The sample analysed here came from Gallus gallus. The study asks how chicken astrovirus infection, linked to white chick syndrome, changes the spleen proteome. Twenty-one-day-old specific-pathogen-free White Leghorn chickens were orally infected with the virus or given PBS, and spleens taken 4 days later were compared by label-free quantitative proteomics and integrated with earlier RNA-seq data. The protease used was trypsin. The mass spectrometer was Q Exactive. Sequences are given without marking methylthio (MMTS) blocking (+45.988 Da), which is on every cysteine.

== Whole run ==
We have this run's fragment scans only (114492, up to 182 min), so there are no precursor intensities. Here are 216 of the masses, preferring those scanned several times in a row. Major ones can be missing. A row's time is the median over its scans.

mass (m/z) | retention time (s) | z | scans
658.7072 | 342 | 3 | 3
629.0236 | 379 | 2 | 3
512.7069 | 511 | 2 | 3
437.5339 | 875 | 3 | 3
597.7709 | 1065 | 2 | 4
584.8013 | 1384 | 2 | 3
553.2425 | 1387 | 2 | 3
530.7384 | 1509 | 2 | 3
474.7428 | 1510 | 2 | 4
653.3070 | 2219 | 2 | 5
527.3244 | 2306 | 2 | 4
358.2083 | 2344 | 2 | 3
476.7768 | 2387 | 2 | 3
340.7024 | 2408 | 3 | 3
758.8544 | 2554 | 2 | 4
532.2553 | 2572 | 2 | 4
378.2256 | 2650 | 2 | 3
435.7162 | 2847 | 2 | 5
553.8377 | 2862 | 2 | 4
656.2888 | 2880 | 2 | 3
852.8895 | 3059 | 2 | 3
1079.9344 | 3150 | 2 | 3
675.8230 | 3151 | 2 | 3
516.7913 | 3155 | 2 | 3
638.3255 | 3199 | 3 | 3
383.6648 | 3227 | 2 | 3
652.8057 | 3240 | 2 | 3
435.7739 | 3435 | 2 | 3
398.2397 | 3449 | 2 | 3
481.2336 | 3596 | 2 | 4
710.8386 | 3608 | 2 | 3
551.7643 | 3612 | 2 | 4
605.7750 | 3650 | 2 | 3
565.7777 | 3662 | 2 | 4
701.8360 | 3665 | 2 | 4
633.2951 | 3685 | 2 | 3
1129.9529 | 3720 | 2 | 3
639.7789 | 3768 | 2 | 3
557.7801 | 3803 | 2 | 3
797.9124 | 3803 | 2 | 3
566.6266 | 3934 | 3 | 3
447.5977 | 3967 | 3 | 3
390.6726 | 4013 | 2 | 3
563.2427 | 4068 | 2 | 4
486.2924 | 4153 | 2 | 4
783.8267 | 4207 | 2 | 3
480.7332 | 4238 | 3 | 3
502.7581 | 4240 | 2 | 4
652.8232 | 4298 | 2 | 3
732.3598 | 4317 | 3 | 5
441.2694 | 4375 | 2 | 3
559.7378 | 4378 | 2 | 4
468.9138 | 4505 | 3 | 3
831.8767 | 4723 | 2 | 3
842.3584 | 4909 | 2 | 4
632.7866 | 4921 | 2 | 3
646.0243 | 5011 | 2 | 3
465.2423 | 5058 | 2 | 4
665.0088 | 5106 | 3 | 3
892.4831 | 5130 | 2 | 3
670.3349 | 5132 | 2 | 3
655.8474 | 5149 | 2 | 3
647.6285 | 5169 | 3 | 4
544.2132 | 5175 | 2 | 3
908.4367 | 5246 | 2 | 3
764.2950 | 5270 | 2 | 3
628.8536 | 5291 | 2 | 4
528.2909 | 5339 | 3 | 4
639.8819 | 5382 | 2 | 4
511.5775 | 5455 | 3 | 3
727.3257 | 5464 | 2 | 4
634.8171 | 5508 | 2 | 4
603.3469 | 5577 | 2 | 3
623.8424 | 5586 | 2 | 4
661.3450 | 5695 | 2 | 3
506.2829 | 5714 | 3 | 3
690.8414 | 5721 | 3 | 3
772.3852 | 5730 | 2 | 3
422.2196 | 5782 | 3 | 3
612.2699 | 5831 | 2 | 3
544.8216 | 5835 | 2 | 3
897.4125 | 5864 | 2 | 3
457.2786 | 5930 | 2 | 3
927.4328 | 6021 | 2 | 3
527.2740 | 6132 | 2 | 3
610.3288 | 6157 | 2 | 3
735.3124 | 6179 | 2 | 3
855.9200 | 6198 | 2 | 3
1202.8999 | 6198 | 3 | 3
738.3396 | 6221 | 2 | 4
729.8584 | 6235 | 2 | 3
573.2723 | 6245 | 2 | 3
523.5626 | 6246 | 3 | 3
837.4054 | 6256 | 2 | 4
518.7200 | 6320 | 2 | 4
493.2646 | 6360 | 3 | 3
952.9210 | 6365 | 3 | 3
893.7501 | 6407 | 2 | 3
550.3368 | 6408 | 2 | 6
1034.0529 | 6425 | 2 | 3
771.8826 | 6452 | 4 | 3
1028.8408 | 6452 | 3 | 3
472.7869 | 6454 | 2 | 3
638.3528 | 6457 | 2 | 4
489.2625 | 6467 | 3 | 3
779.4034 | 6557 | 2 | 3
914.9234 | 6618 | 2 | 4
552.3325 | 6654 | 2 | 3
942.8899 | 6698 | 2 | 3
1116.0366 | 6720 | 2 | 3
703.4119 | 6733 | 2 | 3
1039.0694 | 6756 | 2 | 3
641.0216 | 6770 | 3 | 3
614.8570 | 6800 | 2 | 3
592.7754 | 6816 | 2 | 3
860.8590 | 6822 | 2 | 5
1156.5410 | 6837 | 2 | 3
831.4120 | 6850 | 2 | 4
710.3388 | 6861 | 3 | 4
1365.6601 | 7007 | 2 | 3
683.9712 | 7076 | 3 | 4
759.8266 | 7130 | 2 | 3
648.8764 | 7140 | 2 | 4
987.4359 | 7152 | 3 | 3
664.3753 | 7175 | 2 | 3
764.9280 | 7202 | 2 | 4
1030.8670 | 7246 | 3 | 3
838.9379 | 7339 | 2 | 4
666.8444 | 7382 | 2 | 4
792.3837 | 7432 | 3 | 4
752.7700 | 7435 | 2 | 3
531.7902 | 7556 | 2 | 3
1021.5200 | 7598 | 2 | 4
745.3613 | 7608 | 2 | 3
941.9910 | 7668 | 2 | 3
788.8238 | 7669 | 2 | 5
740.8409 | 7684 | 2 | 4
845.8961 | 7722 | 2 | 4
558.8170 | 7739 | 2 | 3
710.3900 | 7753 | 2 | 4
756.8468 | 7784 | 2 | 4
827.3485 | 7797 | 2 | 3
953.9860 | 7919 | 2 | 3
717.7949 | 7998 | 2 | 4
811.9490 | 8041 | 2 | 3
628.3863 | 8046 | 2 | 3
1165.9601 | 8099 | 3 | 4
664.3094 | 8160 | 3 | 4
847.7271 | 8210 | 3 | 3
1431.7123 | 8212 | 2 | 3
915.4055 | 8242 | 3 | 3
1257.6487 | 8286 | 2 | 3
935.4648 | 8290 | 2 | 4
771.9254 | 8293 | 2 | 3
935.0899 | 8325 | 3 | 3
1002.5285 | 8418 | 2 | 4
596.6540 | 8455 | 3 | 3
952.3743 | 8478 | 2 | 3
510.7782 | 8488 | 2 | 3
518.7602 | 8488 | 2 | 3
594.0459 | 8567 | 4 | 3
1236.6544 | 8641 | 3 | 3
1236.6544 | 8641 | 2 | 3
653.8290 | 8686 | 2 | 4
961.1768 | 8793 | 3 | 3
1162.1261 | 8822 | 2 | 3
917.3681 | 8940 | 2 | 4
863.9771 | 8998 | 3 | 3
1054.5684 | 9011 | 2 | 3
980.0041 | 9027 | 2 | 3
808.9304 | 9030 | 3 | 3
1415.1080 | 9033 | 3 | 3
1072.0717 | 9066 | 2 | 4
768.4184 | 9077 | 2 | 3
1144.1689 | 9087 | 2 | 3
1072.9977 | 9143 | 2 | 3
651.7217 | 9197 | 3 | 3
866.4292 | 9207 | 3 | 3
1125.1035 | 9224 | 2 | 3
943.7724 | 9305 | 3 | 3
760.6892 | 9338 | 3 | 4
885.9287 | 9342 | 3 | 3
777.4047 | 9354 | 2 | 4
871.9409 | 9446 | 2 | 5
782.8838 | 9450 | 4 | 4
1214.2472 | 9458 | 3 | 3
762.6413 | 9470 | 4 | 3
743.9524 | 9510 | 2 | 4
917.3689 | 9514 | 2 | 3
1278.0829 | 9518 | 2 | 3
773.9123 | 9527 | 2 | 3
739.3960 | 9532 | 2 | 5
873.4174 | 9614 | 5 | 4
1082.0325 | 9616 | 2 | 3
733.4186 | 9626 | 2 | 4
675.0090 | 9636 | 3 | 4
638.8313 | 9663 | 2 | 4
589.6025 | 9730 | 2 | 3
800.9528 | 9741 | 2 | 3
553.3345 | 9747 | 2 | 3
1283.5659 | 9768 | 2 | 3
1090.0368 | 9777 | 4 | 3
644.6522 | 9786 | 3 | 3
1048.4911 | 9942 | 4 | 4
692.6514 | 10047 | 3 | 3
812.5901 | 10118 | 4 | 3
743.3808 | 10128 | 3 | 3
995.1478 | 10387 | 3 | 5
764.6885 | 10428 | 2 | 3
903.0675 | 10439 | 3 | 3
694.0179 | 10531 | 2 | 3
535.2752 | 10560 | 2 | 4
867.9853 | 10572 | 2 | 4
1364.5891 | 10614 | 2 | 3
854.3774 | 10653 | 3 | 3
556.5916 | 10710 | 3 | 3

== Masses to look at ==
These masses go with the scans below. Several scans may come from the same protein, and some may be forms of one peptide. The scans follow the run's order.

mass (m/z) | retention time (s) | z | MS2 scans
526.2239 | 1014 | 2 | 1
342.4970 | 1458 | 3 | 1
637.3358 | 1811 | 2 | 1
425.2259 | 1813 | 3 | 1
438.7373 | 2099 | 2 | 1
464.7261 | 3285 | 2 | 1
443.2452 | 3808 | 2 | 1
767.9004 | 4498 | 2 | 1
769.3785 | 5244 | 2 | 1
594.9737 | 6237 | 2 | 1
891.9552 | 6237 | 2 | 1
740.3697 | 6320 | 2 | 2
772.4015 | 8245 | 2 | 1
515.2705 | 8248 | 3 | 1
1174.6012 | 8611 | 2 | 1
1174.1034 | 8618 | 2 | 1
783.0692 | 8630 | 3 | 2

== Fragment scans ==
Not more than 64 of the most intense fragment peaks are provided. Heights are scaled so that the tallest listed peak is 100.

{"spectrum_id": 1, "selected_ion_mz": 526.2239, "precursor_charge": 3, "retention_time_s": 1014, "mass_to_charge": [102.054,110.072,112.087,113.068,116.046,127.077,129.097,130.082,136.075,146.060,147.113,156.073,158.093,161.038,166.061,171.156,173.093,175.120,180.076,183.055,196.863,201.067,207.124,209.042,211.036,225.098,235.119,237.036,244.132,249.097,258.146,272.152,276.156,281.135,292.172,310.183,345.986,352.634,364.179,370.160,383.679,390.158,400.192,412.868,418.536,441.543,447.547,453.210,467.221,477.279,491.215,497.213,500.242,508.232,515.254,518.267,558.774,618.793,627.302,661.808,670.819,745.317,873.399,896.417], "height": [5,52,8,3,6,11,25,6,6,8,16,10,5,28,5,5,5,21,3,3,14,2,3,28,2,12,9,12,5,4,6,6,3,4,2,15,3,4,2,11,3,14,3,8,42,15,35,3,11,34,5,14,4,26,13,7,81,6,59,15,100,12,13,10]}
Peptide call: SCSHSRPEEQSAGR (prob. 0.99)
Protein: protein-serine/threonine phosphatase (SSH2, A0A8V1ANF4)
Marked peaks: 175.12: y(1), 518.27: y(5), 873.40: y(8), 515.25: y(9)++, 558.77: y(10)++, 627.30: y(11)++, 418.54: y(11)+++, 670.82: y(12)++, 447.55: y(12)+++, 745.32: y(13)++, 497.21: y(13)+++, 237.04: b(2), 352.63: b(6)++, 158.09: y(1)-NH3, 618.79: y(11)-NH3++, 661.81: y(12)-H2O++, 209.04: a(2), 225.10: internal-SH, 102.05: imm. E, 110.07: imm. H, 112.09: imm. R-NH3

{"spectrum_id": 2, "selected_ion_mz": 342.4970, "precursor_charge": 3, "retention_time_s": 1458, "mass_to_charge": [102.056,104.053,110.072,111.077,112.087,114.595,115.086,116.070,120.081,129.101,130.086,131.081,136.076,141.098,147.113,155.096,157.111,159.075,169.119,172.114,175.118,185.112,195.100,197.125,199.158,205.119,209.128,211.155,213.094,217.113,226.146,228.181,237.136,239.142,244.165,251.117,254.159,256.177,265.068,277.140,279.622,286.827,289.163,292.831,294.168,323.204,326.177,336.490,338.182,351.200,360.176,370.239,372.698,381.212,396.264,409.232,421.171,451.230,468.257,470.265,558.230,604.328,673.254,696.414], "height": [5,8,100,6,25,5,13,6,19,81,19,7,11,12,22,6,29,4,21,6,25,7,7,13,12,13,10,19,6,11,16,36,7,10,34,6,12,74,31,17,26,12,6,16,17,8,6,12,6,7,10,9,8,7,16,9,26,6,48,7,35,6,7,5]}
Peptide call: RVPDHRPC (prob. 0.99)
Protein: T-complex protein 1 subunit beta (CCT2, A0A8V0YCP2)
Marked peaks: 265.07: y(2), 421.17: y(3), 558.23: y(4), 673.25: y(5), 256.18: b(2), 468.26: b(4), 381.21: b(6)++, 120.08: b(2)-NH3++, 451.23: b(4)-NH3, 372.70: b(6)-NH3++, 228.18: a(2), 336.49: prec-H2O+++, 254.16: internal-RP, 294.17: internal-HR, 110.07: imm. H, 112.09: imm. R-NH3, 111.08: imm. H 13C

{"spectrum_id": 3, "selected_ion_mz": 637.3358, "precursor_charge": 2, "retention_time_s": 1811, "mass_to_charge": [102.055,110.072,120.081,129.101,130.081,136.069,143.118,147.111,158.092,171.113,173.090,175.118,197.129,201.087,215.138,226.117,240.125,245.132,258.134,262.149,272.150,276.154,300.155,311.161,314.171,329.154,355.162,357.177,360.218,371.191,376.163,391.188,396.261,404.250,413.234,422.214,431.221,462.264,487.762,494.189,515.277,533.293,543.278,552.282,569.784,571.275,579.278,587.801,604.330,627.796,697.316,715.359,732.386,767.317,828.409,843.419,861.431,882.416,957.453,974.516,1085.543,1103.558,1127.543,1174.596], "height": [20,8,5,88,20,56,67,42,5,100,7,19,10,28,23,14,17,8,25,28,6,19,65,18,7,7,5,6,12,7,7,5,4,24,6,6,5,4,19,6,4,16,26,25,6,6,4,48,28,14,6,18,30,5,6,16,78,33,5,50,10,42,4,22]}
Peptide call: VAEIEQAEKEK (prob. 0.99)
Protein: T-complex protein 1 subunit beta (CCT2, A0A8V0YCP2)
Marked peaks: 147.11: y(1), 276.15: y(2), 404.25: y(3), 533.29: y(4), 604.33: y(5), 732.39: y(6), 861.43: y(7), 431.22: y(7)++, 974.52: y(8), 487.76: y(8)++, 1103.56: y(9), 552.28: y(9)++, 1174.60: y(10), 587.80: y(10)++, 171.11: b(2), 300.16: b(3), 413.23: b(4), 129.10: y(1)-H2O, 515.28: y(4)-H2O, 715.36: y(6)-NH3, 843.42: y(7)-H2O, 422.21: y(7)-H2O++, 1085.54: y(9)-H2O, 543.28: y(9)-H2O++, 143.12: a(2), 201.09: internal-AE, 314.17: internal-AEI, 371.19: internal-IEQ, 102.06: imm. E

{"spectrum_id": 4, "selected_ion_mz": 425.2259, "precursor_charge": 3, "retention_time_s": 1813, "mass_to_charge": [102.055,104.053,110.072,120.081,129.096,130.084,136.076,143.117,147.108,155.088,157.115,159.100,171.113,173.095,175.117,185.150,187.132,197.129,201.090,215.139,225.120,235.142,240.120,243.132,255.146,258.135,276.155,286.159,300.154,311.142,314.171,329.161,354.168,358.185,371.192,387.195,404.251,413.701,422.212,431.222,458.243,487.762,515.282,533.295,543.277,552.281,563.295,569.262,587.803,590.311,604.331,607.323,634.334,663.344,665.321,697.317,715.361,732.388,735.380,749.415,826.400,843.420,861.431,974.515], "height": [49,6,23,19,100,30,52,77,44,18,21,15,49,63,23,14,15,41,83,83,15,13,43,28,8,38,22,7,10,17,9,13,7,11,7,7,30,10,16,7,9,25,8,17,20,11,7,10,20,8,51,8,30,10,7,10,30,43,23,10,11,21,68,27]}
Same neutral mass as scan 3, at another charge and at about the same time. The peaks in common include scan 3's y(5), y(6), y(7), y(7)++, y(8), y(8)++, y(9)++ and y(10)++.
Peptide call: VAEIEQAEKEK (prob. 0.99)
Protein: T-complex protein 1 subunit beta (CCT2, A0A8V0YCP2)
Marked peaks: 276.16: y(2), 404.25: y(3), 533.30: y(4), 604.33: y(5), 732.39: y(6), 861.43: y(7), 431.22: y(7)++, 974.52: y(8), 487.76: y(8)++, 552.28: y(9)++, 587.80: y(10)++, 171.11: b(2), 300.15: b(3), 130.08: y(1)-NH3, 515.28: y(4)-H2O, 715.36: y(6)-NH3, 358.19: y(6)-NH3++, 843.42: y(7)-H2O, 422.21: y(7)-H2O++, 543.28: y(9)-H2O++, 143.12: a(2), 314.17: internal-AEI, 371.19: internal-IEQ, 102.06: imm. E

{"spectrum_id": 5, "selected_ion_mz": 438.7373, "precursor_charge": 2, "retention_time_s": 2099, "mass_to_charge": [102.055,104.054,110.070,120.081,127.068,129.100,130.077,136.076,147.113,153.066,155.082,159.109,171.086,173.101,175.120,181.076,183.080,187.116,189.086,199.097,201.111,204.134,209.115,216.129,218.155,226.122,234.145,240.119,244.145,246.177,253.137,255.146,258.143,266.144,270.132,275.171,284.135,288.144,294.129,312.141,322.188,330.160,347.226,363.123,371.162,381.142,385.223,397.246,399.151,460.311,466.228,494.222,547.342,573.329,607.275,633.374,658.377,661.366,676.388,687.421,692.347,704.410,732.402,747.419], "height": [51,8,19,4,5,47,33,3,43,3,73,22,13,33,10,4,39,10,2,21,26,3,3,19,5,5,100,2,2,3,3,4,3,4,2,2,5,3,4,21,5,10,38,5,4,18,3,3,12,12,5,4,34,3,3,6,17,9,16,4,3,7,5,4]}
Peptide call: EAESLISK (prob. 0.99)
Protein: T-complex protein 1 subunit beta (CCT2, A0A8V0YCP2)
Marked peaks: 147.11: y(1), 234.15: y(2), 347.23: y(3), 460.31: y(4), 547.34: y(5), 676.39: y(6), 747.42: y(7), 129.10: y(1)-H2O, 658.38: y(6)-H2O, 183.08: b(2)-H2O, 399.15: b(4)-H2O, 102.06: a(1)

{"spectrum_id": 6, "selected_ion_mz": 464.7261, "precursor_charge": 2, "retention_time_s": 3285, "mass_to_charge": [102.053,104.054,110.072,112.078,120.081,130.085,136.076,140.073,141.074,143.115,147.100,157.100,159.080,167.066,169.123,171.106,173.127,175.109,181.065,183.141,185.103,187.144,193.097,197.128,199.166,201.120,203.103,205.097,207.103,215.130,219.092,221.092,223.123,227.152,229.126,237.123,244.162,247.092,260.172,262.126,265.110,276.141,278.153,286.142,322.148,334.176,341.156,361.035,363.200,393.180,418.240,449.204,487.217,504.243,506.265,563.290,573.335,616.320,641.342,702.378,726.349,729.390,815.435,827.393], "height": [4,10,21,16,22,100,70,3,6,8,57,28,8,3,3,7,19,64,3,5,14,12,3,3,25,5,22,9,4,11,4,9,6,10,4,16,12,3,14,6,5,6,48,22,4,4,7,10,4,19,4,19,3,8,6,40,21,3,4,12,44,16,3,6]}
Peptide call: TTYGLDMK (prob. 0.99)
Protein: T-complex protein 1 subunit beta (CCT2, A0A8V0YCP2)
Marked peaks: 278.15: y(2), 393.18: y(3), 506.27: y(4), 563.29: y(5), 726.35: y(6), 827.39: y(7), 203.10: b(2), 130.09: y(1)-NH3, 175.11: a(2), 193.10: internal-YG-CO, 221.09: internal-YG, 286.14: internal-GLD, 334.18: internal-YGL, 449.20: internal-YGLD, 104.05: imm. M, 136.08: imm. Y

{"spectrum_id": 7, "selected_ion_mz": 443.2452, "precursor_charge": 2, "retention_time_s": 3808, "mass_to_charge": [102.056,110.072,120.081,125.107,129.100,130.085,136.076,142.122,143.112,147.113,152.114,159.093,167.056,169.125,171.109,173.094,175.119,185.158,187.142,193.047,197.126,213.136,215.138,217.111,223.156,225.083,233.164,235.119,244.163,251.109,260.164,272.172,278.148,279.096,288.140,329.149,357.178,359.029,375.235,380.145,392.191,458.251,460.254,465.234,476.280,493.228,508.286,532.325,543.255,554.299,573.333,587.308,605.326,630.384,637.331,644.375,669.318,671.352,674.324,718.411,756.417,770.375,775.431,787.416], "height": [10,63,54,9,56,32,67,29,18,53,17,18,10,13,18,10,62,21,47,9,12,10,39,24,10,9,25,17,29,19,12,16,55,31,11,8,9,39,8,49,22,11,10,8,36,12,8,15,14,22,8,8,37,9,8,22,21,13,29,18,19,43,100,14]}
Peptide call: TLYSFVR (prob. 0.50)
Protein: non-specific serine/threonine protein kinase (KSR1, A0A8V1AP60), if the peptide is right
Marked peaks: 175.12: y(1), 508.29: y(4), 671.35: y(5), 215.14: b(2), 465.23: b(4), 197.13: b(2)-H2O, 187.14: a(2), 120.08: imm. F, 136.08: imm. Y

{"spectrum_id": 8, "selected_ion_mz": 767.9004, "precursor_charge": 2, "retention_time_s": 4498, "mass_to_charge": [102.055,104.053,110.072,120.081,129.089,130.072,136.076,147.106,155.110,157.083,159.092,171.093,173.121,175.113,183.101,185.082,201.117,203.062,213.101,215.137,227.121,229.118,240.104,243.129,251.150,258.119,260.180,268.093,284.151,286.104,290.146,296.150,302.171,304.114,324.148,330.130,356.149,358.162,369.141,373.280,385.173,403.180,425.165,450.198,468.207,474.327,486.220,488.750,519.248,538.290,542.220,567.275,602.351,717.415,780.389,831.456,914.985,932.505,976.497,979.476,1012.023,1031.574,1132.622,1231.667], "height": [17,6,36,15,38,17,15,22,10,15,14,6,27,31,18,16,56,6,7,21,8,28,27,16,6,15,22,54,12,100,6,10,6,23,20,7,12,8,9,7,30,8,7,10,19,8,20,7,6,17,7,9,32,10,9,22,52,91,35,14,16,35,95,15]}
Peptide call: DSTVTVTNDGATILK (prob. 0.99)
Protein: T-complex protein 1 subunit beta (CCT2, A0A8V0YCP2)
Marked peaks: 373.28: y(3), 474.33: y(4), 717.42: y(7), 831.46: y(8), 932.51: y(9), 1031.57: y(10), 1132.62: y(11), 203.06: b(2), 304.11: b(3), 403.18: b(4), 286.10: b(3)-H2O, 385.17: b(4)-H2O, 486.22: b(5)-H2O, 302.17: internal-TVT

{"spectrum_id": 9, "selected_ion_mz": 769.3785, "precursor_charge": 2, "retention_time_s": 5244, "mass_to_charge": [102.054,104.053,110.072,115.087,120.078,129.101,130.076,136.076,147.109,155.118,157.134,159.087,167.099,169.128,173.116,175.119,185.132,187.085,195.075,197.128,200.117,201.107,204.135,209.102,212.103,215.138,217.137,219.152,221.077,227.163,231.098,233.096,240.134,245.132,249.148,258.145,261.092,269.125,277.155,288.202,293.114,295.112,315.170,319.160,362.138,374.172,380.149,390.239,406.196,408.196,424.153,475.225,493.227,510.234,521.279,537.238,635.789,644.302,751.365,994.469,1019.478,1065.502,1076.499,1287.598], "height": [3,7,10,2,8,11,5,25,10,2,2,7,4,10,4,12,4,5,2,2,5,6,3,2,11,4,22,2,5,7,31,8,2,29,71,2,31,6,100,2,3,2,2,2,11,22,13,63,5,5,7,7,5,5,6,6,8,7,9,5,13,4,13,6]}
Peptide call: no reliable match

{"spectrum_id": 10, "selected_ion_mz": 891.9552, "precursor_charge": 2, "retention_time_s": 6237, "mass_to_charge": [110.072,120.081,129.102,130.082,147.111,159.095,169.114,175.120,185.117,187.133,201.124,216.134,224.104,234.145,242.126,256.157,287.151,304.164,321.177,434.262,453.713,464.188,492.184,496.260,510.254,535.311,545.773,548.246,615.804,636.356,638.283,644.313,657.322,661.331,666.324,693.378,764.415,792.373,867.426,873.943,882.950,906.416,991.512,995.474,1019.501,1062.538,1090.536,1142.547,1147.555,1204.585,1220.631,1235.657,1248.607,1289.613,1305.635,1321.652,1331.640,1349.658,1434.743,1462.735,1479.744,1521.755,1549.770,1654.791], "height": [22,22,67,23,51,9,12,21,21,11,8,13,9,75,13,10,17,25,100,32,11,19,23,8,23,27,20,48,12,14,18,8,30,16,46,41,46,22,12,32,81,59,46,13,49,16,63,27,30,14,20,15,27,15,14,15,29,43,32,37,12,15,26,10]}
Peptide call: FREDLMNIAGTTLSSK (prob. 0.99)
Protein: T-complex protein 1 subunit beta (CCT2, A0A8V0YCP2)
Marked peaks: 147.11: y(1), 234.15: y(2), 321.18: y(3), 434.26: y(4), 535.31: y(5), 636.36: y(6), 693.38: y(7), 764.42: y(8), 1235.66: y(12), 1479.74: y(14), 548.25: b(4), 661.33: b(5), 792.37: b(6), 906.42: b(7), 1019.50: b(8), 510.25: b(8)++, 1090.54: b(9), 545.77: b(9)++, 1147.56: b(10), 1248.61: b(11), 1349.66: b(12), 1462.74: b(13), 1549.77: b(14), 129.10: y(1)-H2O, 216.13: y(2)-H2O, 287.15: b(2)-NH3, 615.80: b(11)-H2O++, 1331.64: b(12)-H2O, 666.32: b(12)-H2O++, 1062.54: a(9), 1321.65: a(12), 1434.74: a(13), 882.95: prec-H2O++, 201.12: internal-LS, 120.08: imm. F

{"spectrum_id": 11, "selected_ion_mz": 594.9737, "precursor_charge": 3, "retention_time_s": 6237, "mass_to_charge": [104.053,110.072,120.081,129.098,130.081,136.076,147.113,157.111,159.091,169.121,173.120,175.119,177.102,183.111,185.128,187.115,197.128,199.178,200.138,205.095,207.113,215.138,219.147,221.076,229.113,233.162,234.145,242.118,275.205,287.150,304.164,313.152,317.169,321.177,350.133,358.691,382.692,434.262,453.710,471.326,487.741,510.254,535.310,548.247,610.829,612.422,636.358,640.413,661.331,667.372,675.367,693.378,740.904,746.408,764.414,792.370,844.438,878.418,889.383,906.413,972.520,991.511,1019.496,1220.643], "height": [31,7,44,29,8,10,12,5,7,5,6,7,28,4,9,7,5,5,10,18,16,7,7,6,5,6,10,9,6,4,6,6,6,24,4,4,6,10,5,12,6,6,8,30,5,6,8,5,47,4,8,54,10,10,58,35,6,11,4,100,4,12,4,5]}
The same neutral mass as scan 10, at another charge and at about the same time. Shared peaks include that scan's y(1), y(2), y(3), y(4), y(5), y(6), y(7) and y(8).
Peptide call: FREDLMNIAGTTLSSK (prob. 0.99)
Protein: T-complex protein 1 subunit beta (CCT2, A0A8V0YCP2)
Marked peaks: 147.11: y(1), 234.15: y(2), 321.18: y(3), 434.26: y(4), 535.31: y(5), 636.36: y(6), 693.38: y(7), 764.41: y(8), 548.25: b(4), 661.33: b(5), 792.37: b(6), 906.41: b(7), 453.71: b(7)++, 1019.50: b(8), 510.25: b(8)++, 675.37: y(7)-H2O, 746.41: y(8)-H2O, 287.15: b(2)-NH3, 889.38: b(7)-NH3, 878.42: a(7), 185.13: internal-IA, 197.13: internal-TL-H2O, 215.14: internal-TL, 104.05: imm. M, 120.08: imm. F

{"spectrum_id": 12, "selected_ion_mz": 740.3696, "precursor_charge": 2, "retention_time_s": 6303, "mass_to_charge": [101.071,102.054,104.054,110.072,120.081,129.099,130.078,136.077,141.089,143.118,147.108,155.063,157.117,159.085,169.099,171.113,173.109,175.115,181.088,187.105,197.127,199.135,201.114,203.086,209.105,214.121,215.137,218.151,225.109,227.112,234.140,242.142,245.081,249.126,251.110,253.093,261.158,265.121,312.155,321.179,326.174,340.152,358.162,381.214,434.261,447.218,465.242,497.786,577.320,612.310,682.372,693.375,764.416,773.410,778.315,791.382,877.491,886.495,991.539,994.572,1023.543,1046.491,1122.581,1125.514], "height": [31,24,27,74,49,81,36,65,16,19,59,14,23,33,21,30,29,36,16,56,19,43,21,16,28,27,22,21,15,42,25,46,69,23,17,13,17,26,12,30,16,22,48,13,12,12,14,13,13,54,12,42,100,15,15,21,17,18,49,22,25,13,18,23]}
Compared with scan 10, the neutral mass is about 303.17 Da lighter. Shared peaks include that scan's y(2), y(3), y(4), y(7) and y(8). Shifted by that mass: scan 10's b(4) to 245.08 (b(2) here), b(5) to 358.16 (b(3) here), b(12) to 1046.49 (b(10) here).
Peptide call: EDLMNIAGTTLSSK (prob. 0.99)
Protein: T-complex protein 1 subunit beta (CCT2, A0A8V0YCP2)
Marked peaks: 234.14: y(2), 321.18: y(3), 434.26: y(4), 693.38: y(7), 764.42: y(8), 877.49: y(9), 991.54: y(10), 1122.58: y(11), 245.08: b(2), 358.16: b(3), 1046.49: b(10), 340.15: b(3)-H2O, 102.05: a(1), 104.05: imm. M

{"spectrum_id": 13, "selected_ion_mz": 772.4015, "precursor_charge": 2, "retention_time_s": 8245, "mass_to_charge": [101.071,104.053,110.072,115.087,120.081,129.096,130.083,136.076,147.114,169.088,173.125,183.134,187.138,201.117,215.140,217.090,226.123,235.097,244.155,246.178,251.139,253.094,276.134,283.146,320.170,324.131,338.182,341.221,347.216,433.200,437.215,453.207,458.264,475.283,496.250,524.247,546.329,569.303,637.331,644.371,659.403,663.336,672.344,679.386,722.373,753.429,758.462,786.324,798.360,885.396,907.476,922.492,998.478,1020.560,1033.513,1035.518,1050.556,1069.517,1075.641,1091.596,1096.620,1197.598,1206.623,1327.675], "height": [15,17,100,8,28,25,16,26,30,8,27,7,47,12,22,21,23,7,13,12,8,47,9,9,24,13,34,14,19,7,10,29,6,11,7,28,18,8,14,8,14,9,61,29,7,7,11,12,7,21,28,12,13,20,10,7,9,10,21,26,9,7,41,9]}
Peptide call: SLHDALCVLAQTVK (prob. 0.99)
Protein: T-complex protein 1 subunit beta (CCT2, A0A8V0YCP2)
Marked peaks: 147.11: y(1), 246.18: y(2), 475.28: y(4), 546.33: y(5), 659.40: y(6), 907.48: y(8), 1020.56: y(9), 1091.60: y(10), 1206.62: y(11), 672.34: y(12)++, 338.18: b(3), 453.21: b(4), 524.25: b(5), 637.33: b(6), 786.32: b(7), 885.40: b(8), 998.48: b(9), 1069.52: b(10), 458.26: y(4)-NH3, 663.34: y(12)-H2O++, 320.17: b(3)-H2O, 173.13: a(2), 496.25: a(5), 253.09: internal-HD, 324.13: internal-HDA, 437.22: internal-LHDA, 101.07: imm. Q, 110.07: imm. H

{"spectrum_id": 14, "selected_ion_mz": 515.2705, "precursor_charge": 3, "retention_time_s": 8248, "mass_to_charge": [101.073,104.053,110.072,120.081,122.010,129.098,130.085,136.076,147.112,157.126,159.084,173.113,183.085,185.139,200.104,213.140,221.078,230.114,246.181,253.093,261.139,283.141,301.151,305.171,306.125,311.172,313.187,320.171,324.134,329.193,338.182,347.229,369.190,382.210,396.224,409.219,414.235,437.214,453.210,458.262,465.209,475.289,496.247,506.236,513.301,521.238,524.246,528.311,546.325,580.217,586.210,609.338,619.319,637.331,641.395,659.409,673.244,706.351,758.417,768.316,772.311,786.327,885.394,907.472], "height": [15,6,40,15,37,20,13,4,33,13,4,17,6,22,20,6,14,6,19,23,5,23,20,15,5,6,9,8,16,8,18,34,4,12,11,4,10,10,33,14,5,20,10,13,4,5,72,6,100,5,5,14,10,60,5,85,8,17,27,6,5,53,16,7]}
The same neutral mass as scan 13, in a different charge state and at about the same time. The peaks in common include that scan's b(7), b(8), y(1), y(2), y(4), y(5), y(6) and y(8).
Peptide call: SLHDALCVLAQTVK (prob. 0.99)
Protein: T-complex protein 1 subunit beta (CCT2, A0A8V0YCP2)
Marked peaks: 147.11: y(1), 246.18: y(2), 347.23: y(3), 475.29: y(4), 546.33: y(5), 659.41: y(6), 907.47: y(8), 338.18: b(3), 453.21: b(4), 524.25: b(5), 637.33: b(6), 786.33: b(7), 885.39: b(8), 130.09: y(1)-NH3, 458.26: y(4)-NH3, 528.31: y(5)-H2O, 641.40: y(6)-H2O, 320.17: b(3)-H2O, 506.24: b(5)-H2O, 619.32: b(6)-H2O, 768.32: b(7)-H2O, 609.34: a(6), 200.10: internal-AQ, 230.11: internal-QT, 253.09: internal-HD, 283.14: internal-AQT-H2O, 301.15: internal-AQT, 313.19: internal-LAQ, 414.24: internal-LAQT, 437.21: internal-LHDA, 110.07: imm. H

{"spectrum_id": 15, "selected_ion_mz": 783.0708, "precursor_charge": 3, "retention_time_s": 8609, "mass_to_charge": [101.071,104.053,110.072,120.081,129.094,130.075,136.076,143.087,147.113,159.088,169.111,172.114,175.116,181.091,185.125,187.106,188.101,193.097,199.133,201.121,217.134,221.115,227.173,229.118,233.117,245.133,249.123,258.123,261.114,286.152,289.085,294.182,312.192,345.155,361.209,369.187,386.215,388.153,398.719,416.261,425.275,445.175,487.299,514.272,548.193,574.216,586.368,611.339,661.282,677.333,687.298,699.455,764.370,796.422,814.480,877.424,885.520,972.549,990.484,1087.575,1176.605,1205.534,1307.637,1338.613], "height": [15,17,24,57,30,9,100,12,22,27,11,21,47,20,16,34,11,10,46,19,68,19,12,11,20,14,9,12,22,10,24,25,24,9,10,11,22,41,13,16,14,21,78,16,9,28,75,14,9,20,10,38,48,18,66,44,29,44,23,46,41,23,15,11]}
Peptide call: MIPTIIADNAGYDSADLVAQLR (prob. 0.99)
Protein: T-complex protein 1 subunit beta (CCT2, A0A8V0YCP2)
Marked peaks: 175.12: y(1), 416.26: y(3), 487.30: y(4), 586.37: y(5), 699.46: y(6), 814.48: y(7), 885.52: y(8), 972.55: y(9), 1087.58: y(10), 1307.64: y(12), 245.13: b(2), 217.13: a(2), 294.18: internal-IPT-H2O, 312.19: internal-IPT, 425.28: internal-IPTI, 611.34: internal-PTIIAD, 101.07: imm. Q, 104.05: imm. M, 136.08: imm. Y

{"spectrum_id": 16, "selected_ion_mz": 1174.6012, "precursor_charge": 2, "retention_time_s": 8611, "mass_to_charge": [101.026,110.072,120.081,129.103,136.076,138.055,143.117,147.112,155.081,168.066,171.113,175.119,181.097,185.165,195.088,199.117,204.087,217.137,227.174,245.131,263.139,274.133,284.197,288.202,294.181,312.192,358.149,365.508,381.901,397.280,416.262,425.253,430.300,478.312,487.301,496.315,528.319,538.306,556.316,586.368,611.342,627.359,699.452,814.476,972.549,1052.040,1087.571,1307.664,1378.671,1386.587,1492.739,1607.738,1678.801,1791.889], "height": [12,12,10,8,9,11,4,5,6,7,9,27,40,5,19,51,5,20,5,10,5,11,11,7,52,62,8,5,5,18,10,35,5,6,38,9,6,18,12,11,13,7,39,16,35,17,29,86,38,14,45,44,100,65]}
Peptide call: MIPTIIADNAGYDSADLVAQLR isolated at M+1 (prob. 0.99)
Protein: T-complex protein 1 subunit beta (CCT2, A0A8V0YCP2)
Marked peaks: 175.12: y(1), 288.20: y(2), 416.26: y(3), 487.30: y(4), 586.37: y(5), 699.45: y(6), 814.48: y(7), 972.55: y(9), 1087.57: y(10), 1307.66: y(12), 1492.74: y(14), 1678.80: y(16), 1791.89: y(17), 1052.04: y(20)++, 245.13: b(2), 556.32: b(5), 538.31: b(5)-H2O, 217.14: a(2), 528.32: a(5), 143.12: internal-VA-CO, 171.11: internal-VA, 227.17: internal-II, 284.20: internal-LVA, 294.18: internal-IPT-H2O, 312.19: internal-IPT, 496.32: internal-PTIIA, 611.34: internal-PTIIAD, 136.08: imm. Y

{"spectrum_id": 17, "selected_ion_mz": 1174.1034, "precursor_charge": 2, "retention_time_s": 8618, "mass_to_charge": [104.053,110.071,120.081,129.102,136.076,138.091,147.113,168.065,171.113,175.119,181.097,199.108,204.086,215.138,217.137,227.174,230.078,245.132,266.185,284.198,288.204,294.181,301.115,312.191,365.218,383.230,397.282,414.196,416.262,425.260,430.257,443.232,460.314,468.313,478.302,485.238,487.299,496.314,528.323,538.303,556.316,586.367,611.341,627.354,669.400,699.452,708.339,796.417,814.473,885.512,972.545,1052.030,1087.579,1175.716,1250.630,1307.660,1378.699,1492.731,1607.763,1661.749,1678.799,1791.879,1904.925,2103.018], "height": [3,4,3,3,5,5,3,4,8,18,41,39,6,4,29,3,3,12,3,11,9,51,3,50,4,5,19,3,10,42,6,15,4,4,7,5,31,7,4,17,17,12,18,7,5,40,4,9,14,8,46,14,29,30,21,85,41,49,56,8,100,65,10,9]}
Same neutral mass as scan 15, at another charge and at about the same time. Shared peaks include that scan's y(4), y(5), y(6), y(7), y(8), y(9), y(10) and y(12).
Peptide call: MIPTIIADNAGYDSADLVAQLR (prob. 0.99)
Protein: T-complex protein 1 subunit beta (CCT2, A0A8V0YCP2)
Marked peaks: 175.12: y(1), 288.20: y(2), 416.26: y(3), 487.30: y(4), 586.37: y(5), 699.45: y(6), 814.47: y(7), 885.51: y(8), 972.55: y(9), 1087.58: y(10), 1250.63: y(11), 1307.66: y(12), 1378.70: y(13), 1492.73: y(14), 1607.76: y(15), 1678.80: y(16), 1791.88: y(17), 1052.03: y(20)++, 245.13: b(2), 443.23: b(4), 556.32: b(5), 669.40: b(6), 538.30: b(5)-H2O, 217.14: a(2), 528.32: a(5), 171.11: internal-VA, 181.10: internal-PT-H2O, 199.11: internal-PT, 215.14: internal-TI, 227.17: internal-II, 230.08: internal-DN, 284.20: internal-LVA, 294.18: internal-IPT-H2O, 301.12: internal-ADN, 312.19: internal-IPT, 414.20: internal-IADN, 496.31: internal-PTIIA, 611.34: internal-PTIIAD, 104.05: imm. M, 136.08: imm. Y

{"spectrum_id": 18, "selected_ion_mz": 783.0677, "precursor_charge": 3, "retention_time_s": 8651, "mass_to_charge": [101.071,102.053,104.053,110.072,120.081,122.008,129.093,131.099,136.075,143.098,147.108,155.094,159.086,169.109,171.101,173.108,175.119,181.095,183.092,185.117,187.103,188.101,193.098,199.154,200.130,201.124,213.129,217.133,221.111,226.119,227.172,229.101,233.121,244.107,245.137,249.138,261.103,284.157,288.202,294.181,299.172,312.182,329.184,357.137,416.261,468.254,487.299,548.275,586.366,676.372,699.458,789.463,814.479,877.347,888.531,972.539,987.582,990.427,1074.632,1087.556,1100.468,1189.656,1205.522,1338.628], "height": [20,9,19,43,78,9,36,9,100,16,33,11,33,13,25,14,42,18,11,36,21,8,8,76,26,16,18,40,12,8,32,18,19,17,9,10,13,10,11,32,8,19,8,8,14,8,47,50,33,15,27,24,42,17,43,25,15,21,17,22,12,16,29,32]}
Same precursor as scan 15. Recurring here: scan 15's y(1), y(3), y(4), y(5), y(6), y(7), y(9) and y(10).
Peptide call: MIPTIIADNAGYDSADLVAQLR (prob. 0.90)
Protein: T-complex protein 1 subunit beta (CCT2, A0A8V0YCP2)
Marked peaks: 175.12: y(1), 288.20: y(2), 416.26: y(3), 487.30: y(4), 586.37: y(5), 699.46: y(6), 814.48: y(7), 972.54: y(9), 1087.56: y(10), 245.14: b(2), 217.13: a(2), 299.17: internal-VAQ, 101.07: imm. Q, 104.05: imm. M, 136.08: imm. Y

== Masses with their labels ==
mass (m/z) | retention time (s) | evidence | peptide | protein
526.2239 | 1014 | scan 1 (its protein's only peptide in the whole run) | SCSHSRPEEQSAGR | SSH2 (rests on one peptide)
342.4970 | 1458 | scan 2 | RVPDHRPC | CCT2
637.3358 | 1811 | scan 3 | VAEIEQAEKEK | CCT2
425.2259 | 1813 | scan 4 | VAEIEQAEKEK | CCT2
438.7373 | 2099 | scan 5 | EAESLISK | CCT2
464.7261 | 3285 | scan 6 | TTYGLDMK | CCT2
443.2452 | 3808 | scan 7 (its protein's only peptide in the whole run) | TLYSFVR (uncertain) | KSR1, if the peptide is right (rests on one peptide)
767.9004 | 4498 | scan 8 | DSTVTVTNDGATILK | CCT2
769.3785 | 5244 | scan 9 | unknown | -
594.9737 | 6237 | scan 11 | FREDLMNIAGTTLSSK | CCT2
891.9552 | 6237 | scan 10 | FREDLMNIAGTTLSSK | CCT2
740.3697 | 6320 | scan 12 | EDLMNIAGTTLSSK | CCT2
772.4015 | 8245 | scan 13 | SLHDALCVLAQTVK | CCT2
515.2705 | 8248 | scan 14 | SLHDALCVLAQTVK | CCT2
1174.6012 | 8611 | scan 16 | MIPTIIADNAGYDSADLVAQLR isolated at M+1 | CCT2
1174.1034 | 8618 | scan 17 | MIPTIIADNAGYDSADLVAQLR | CCT2
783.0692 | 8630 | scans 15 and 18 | MIPTIIADNAGYDSADLVAQLR | CCT2

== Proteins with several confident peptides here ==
- Scans 2, 3, 4, 5, 6, 8, 10, 11, 12, 13, 14, 15, 16, 17 and 18: 9 peptides of T-complex protein 1 subunit beta (CCT2, A0A8V0YCP2). These scans cover residues 70-84, 124-131, 167-182, 276-286, 401-414, 457-478, 486-493 and 540-547 of its 547 residues.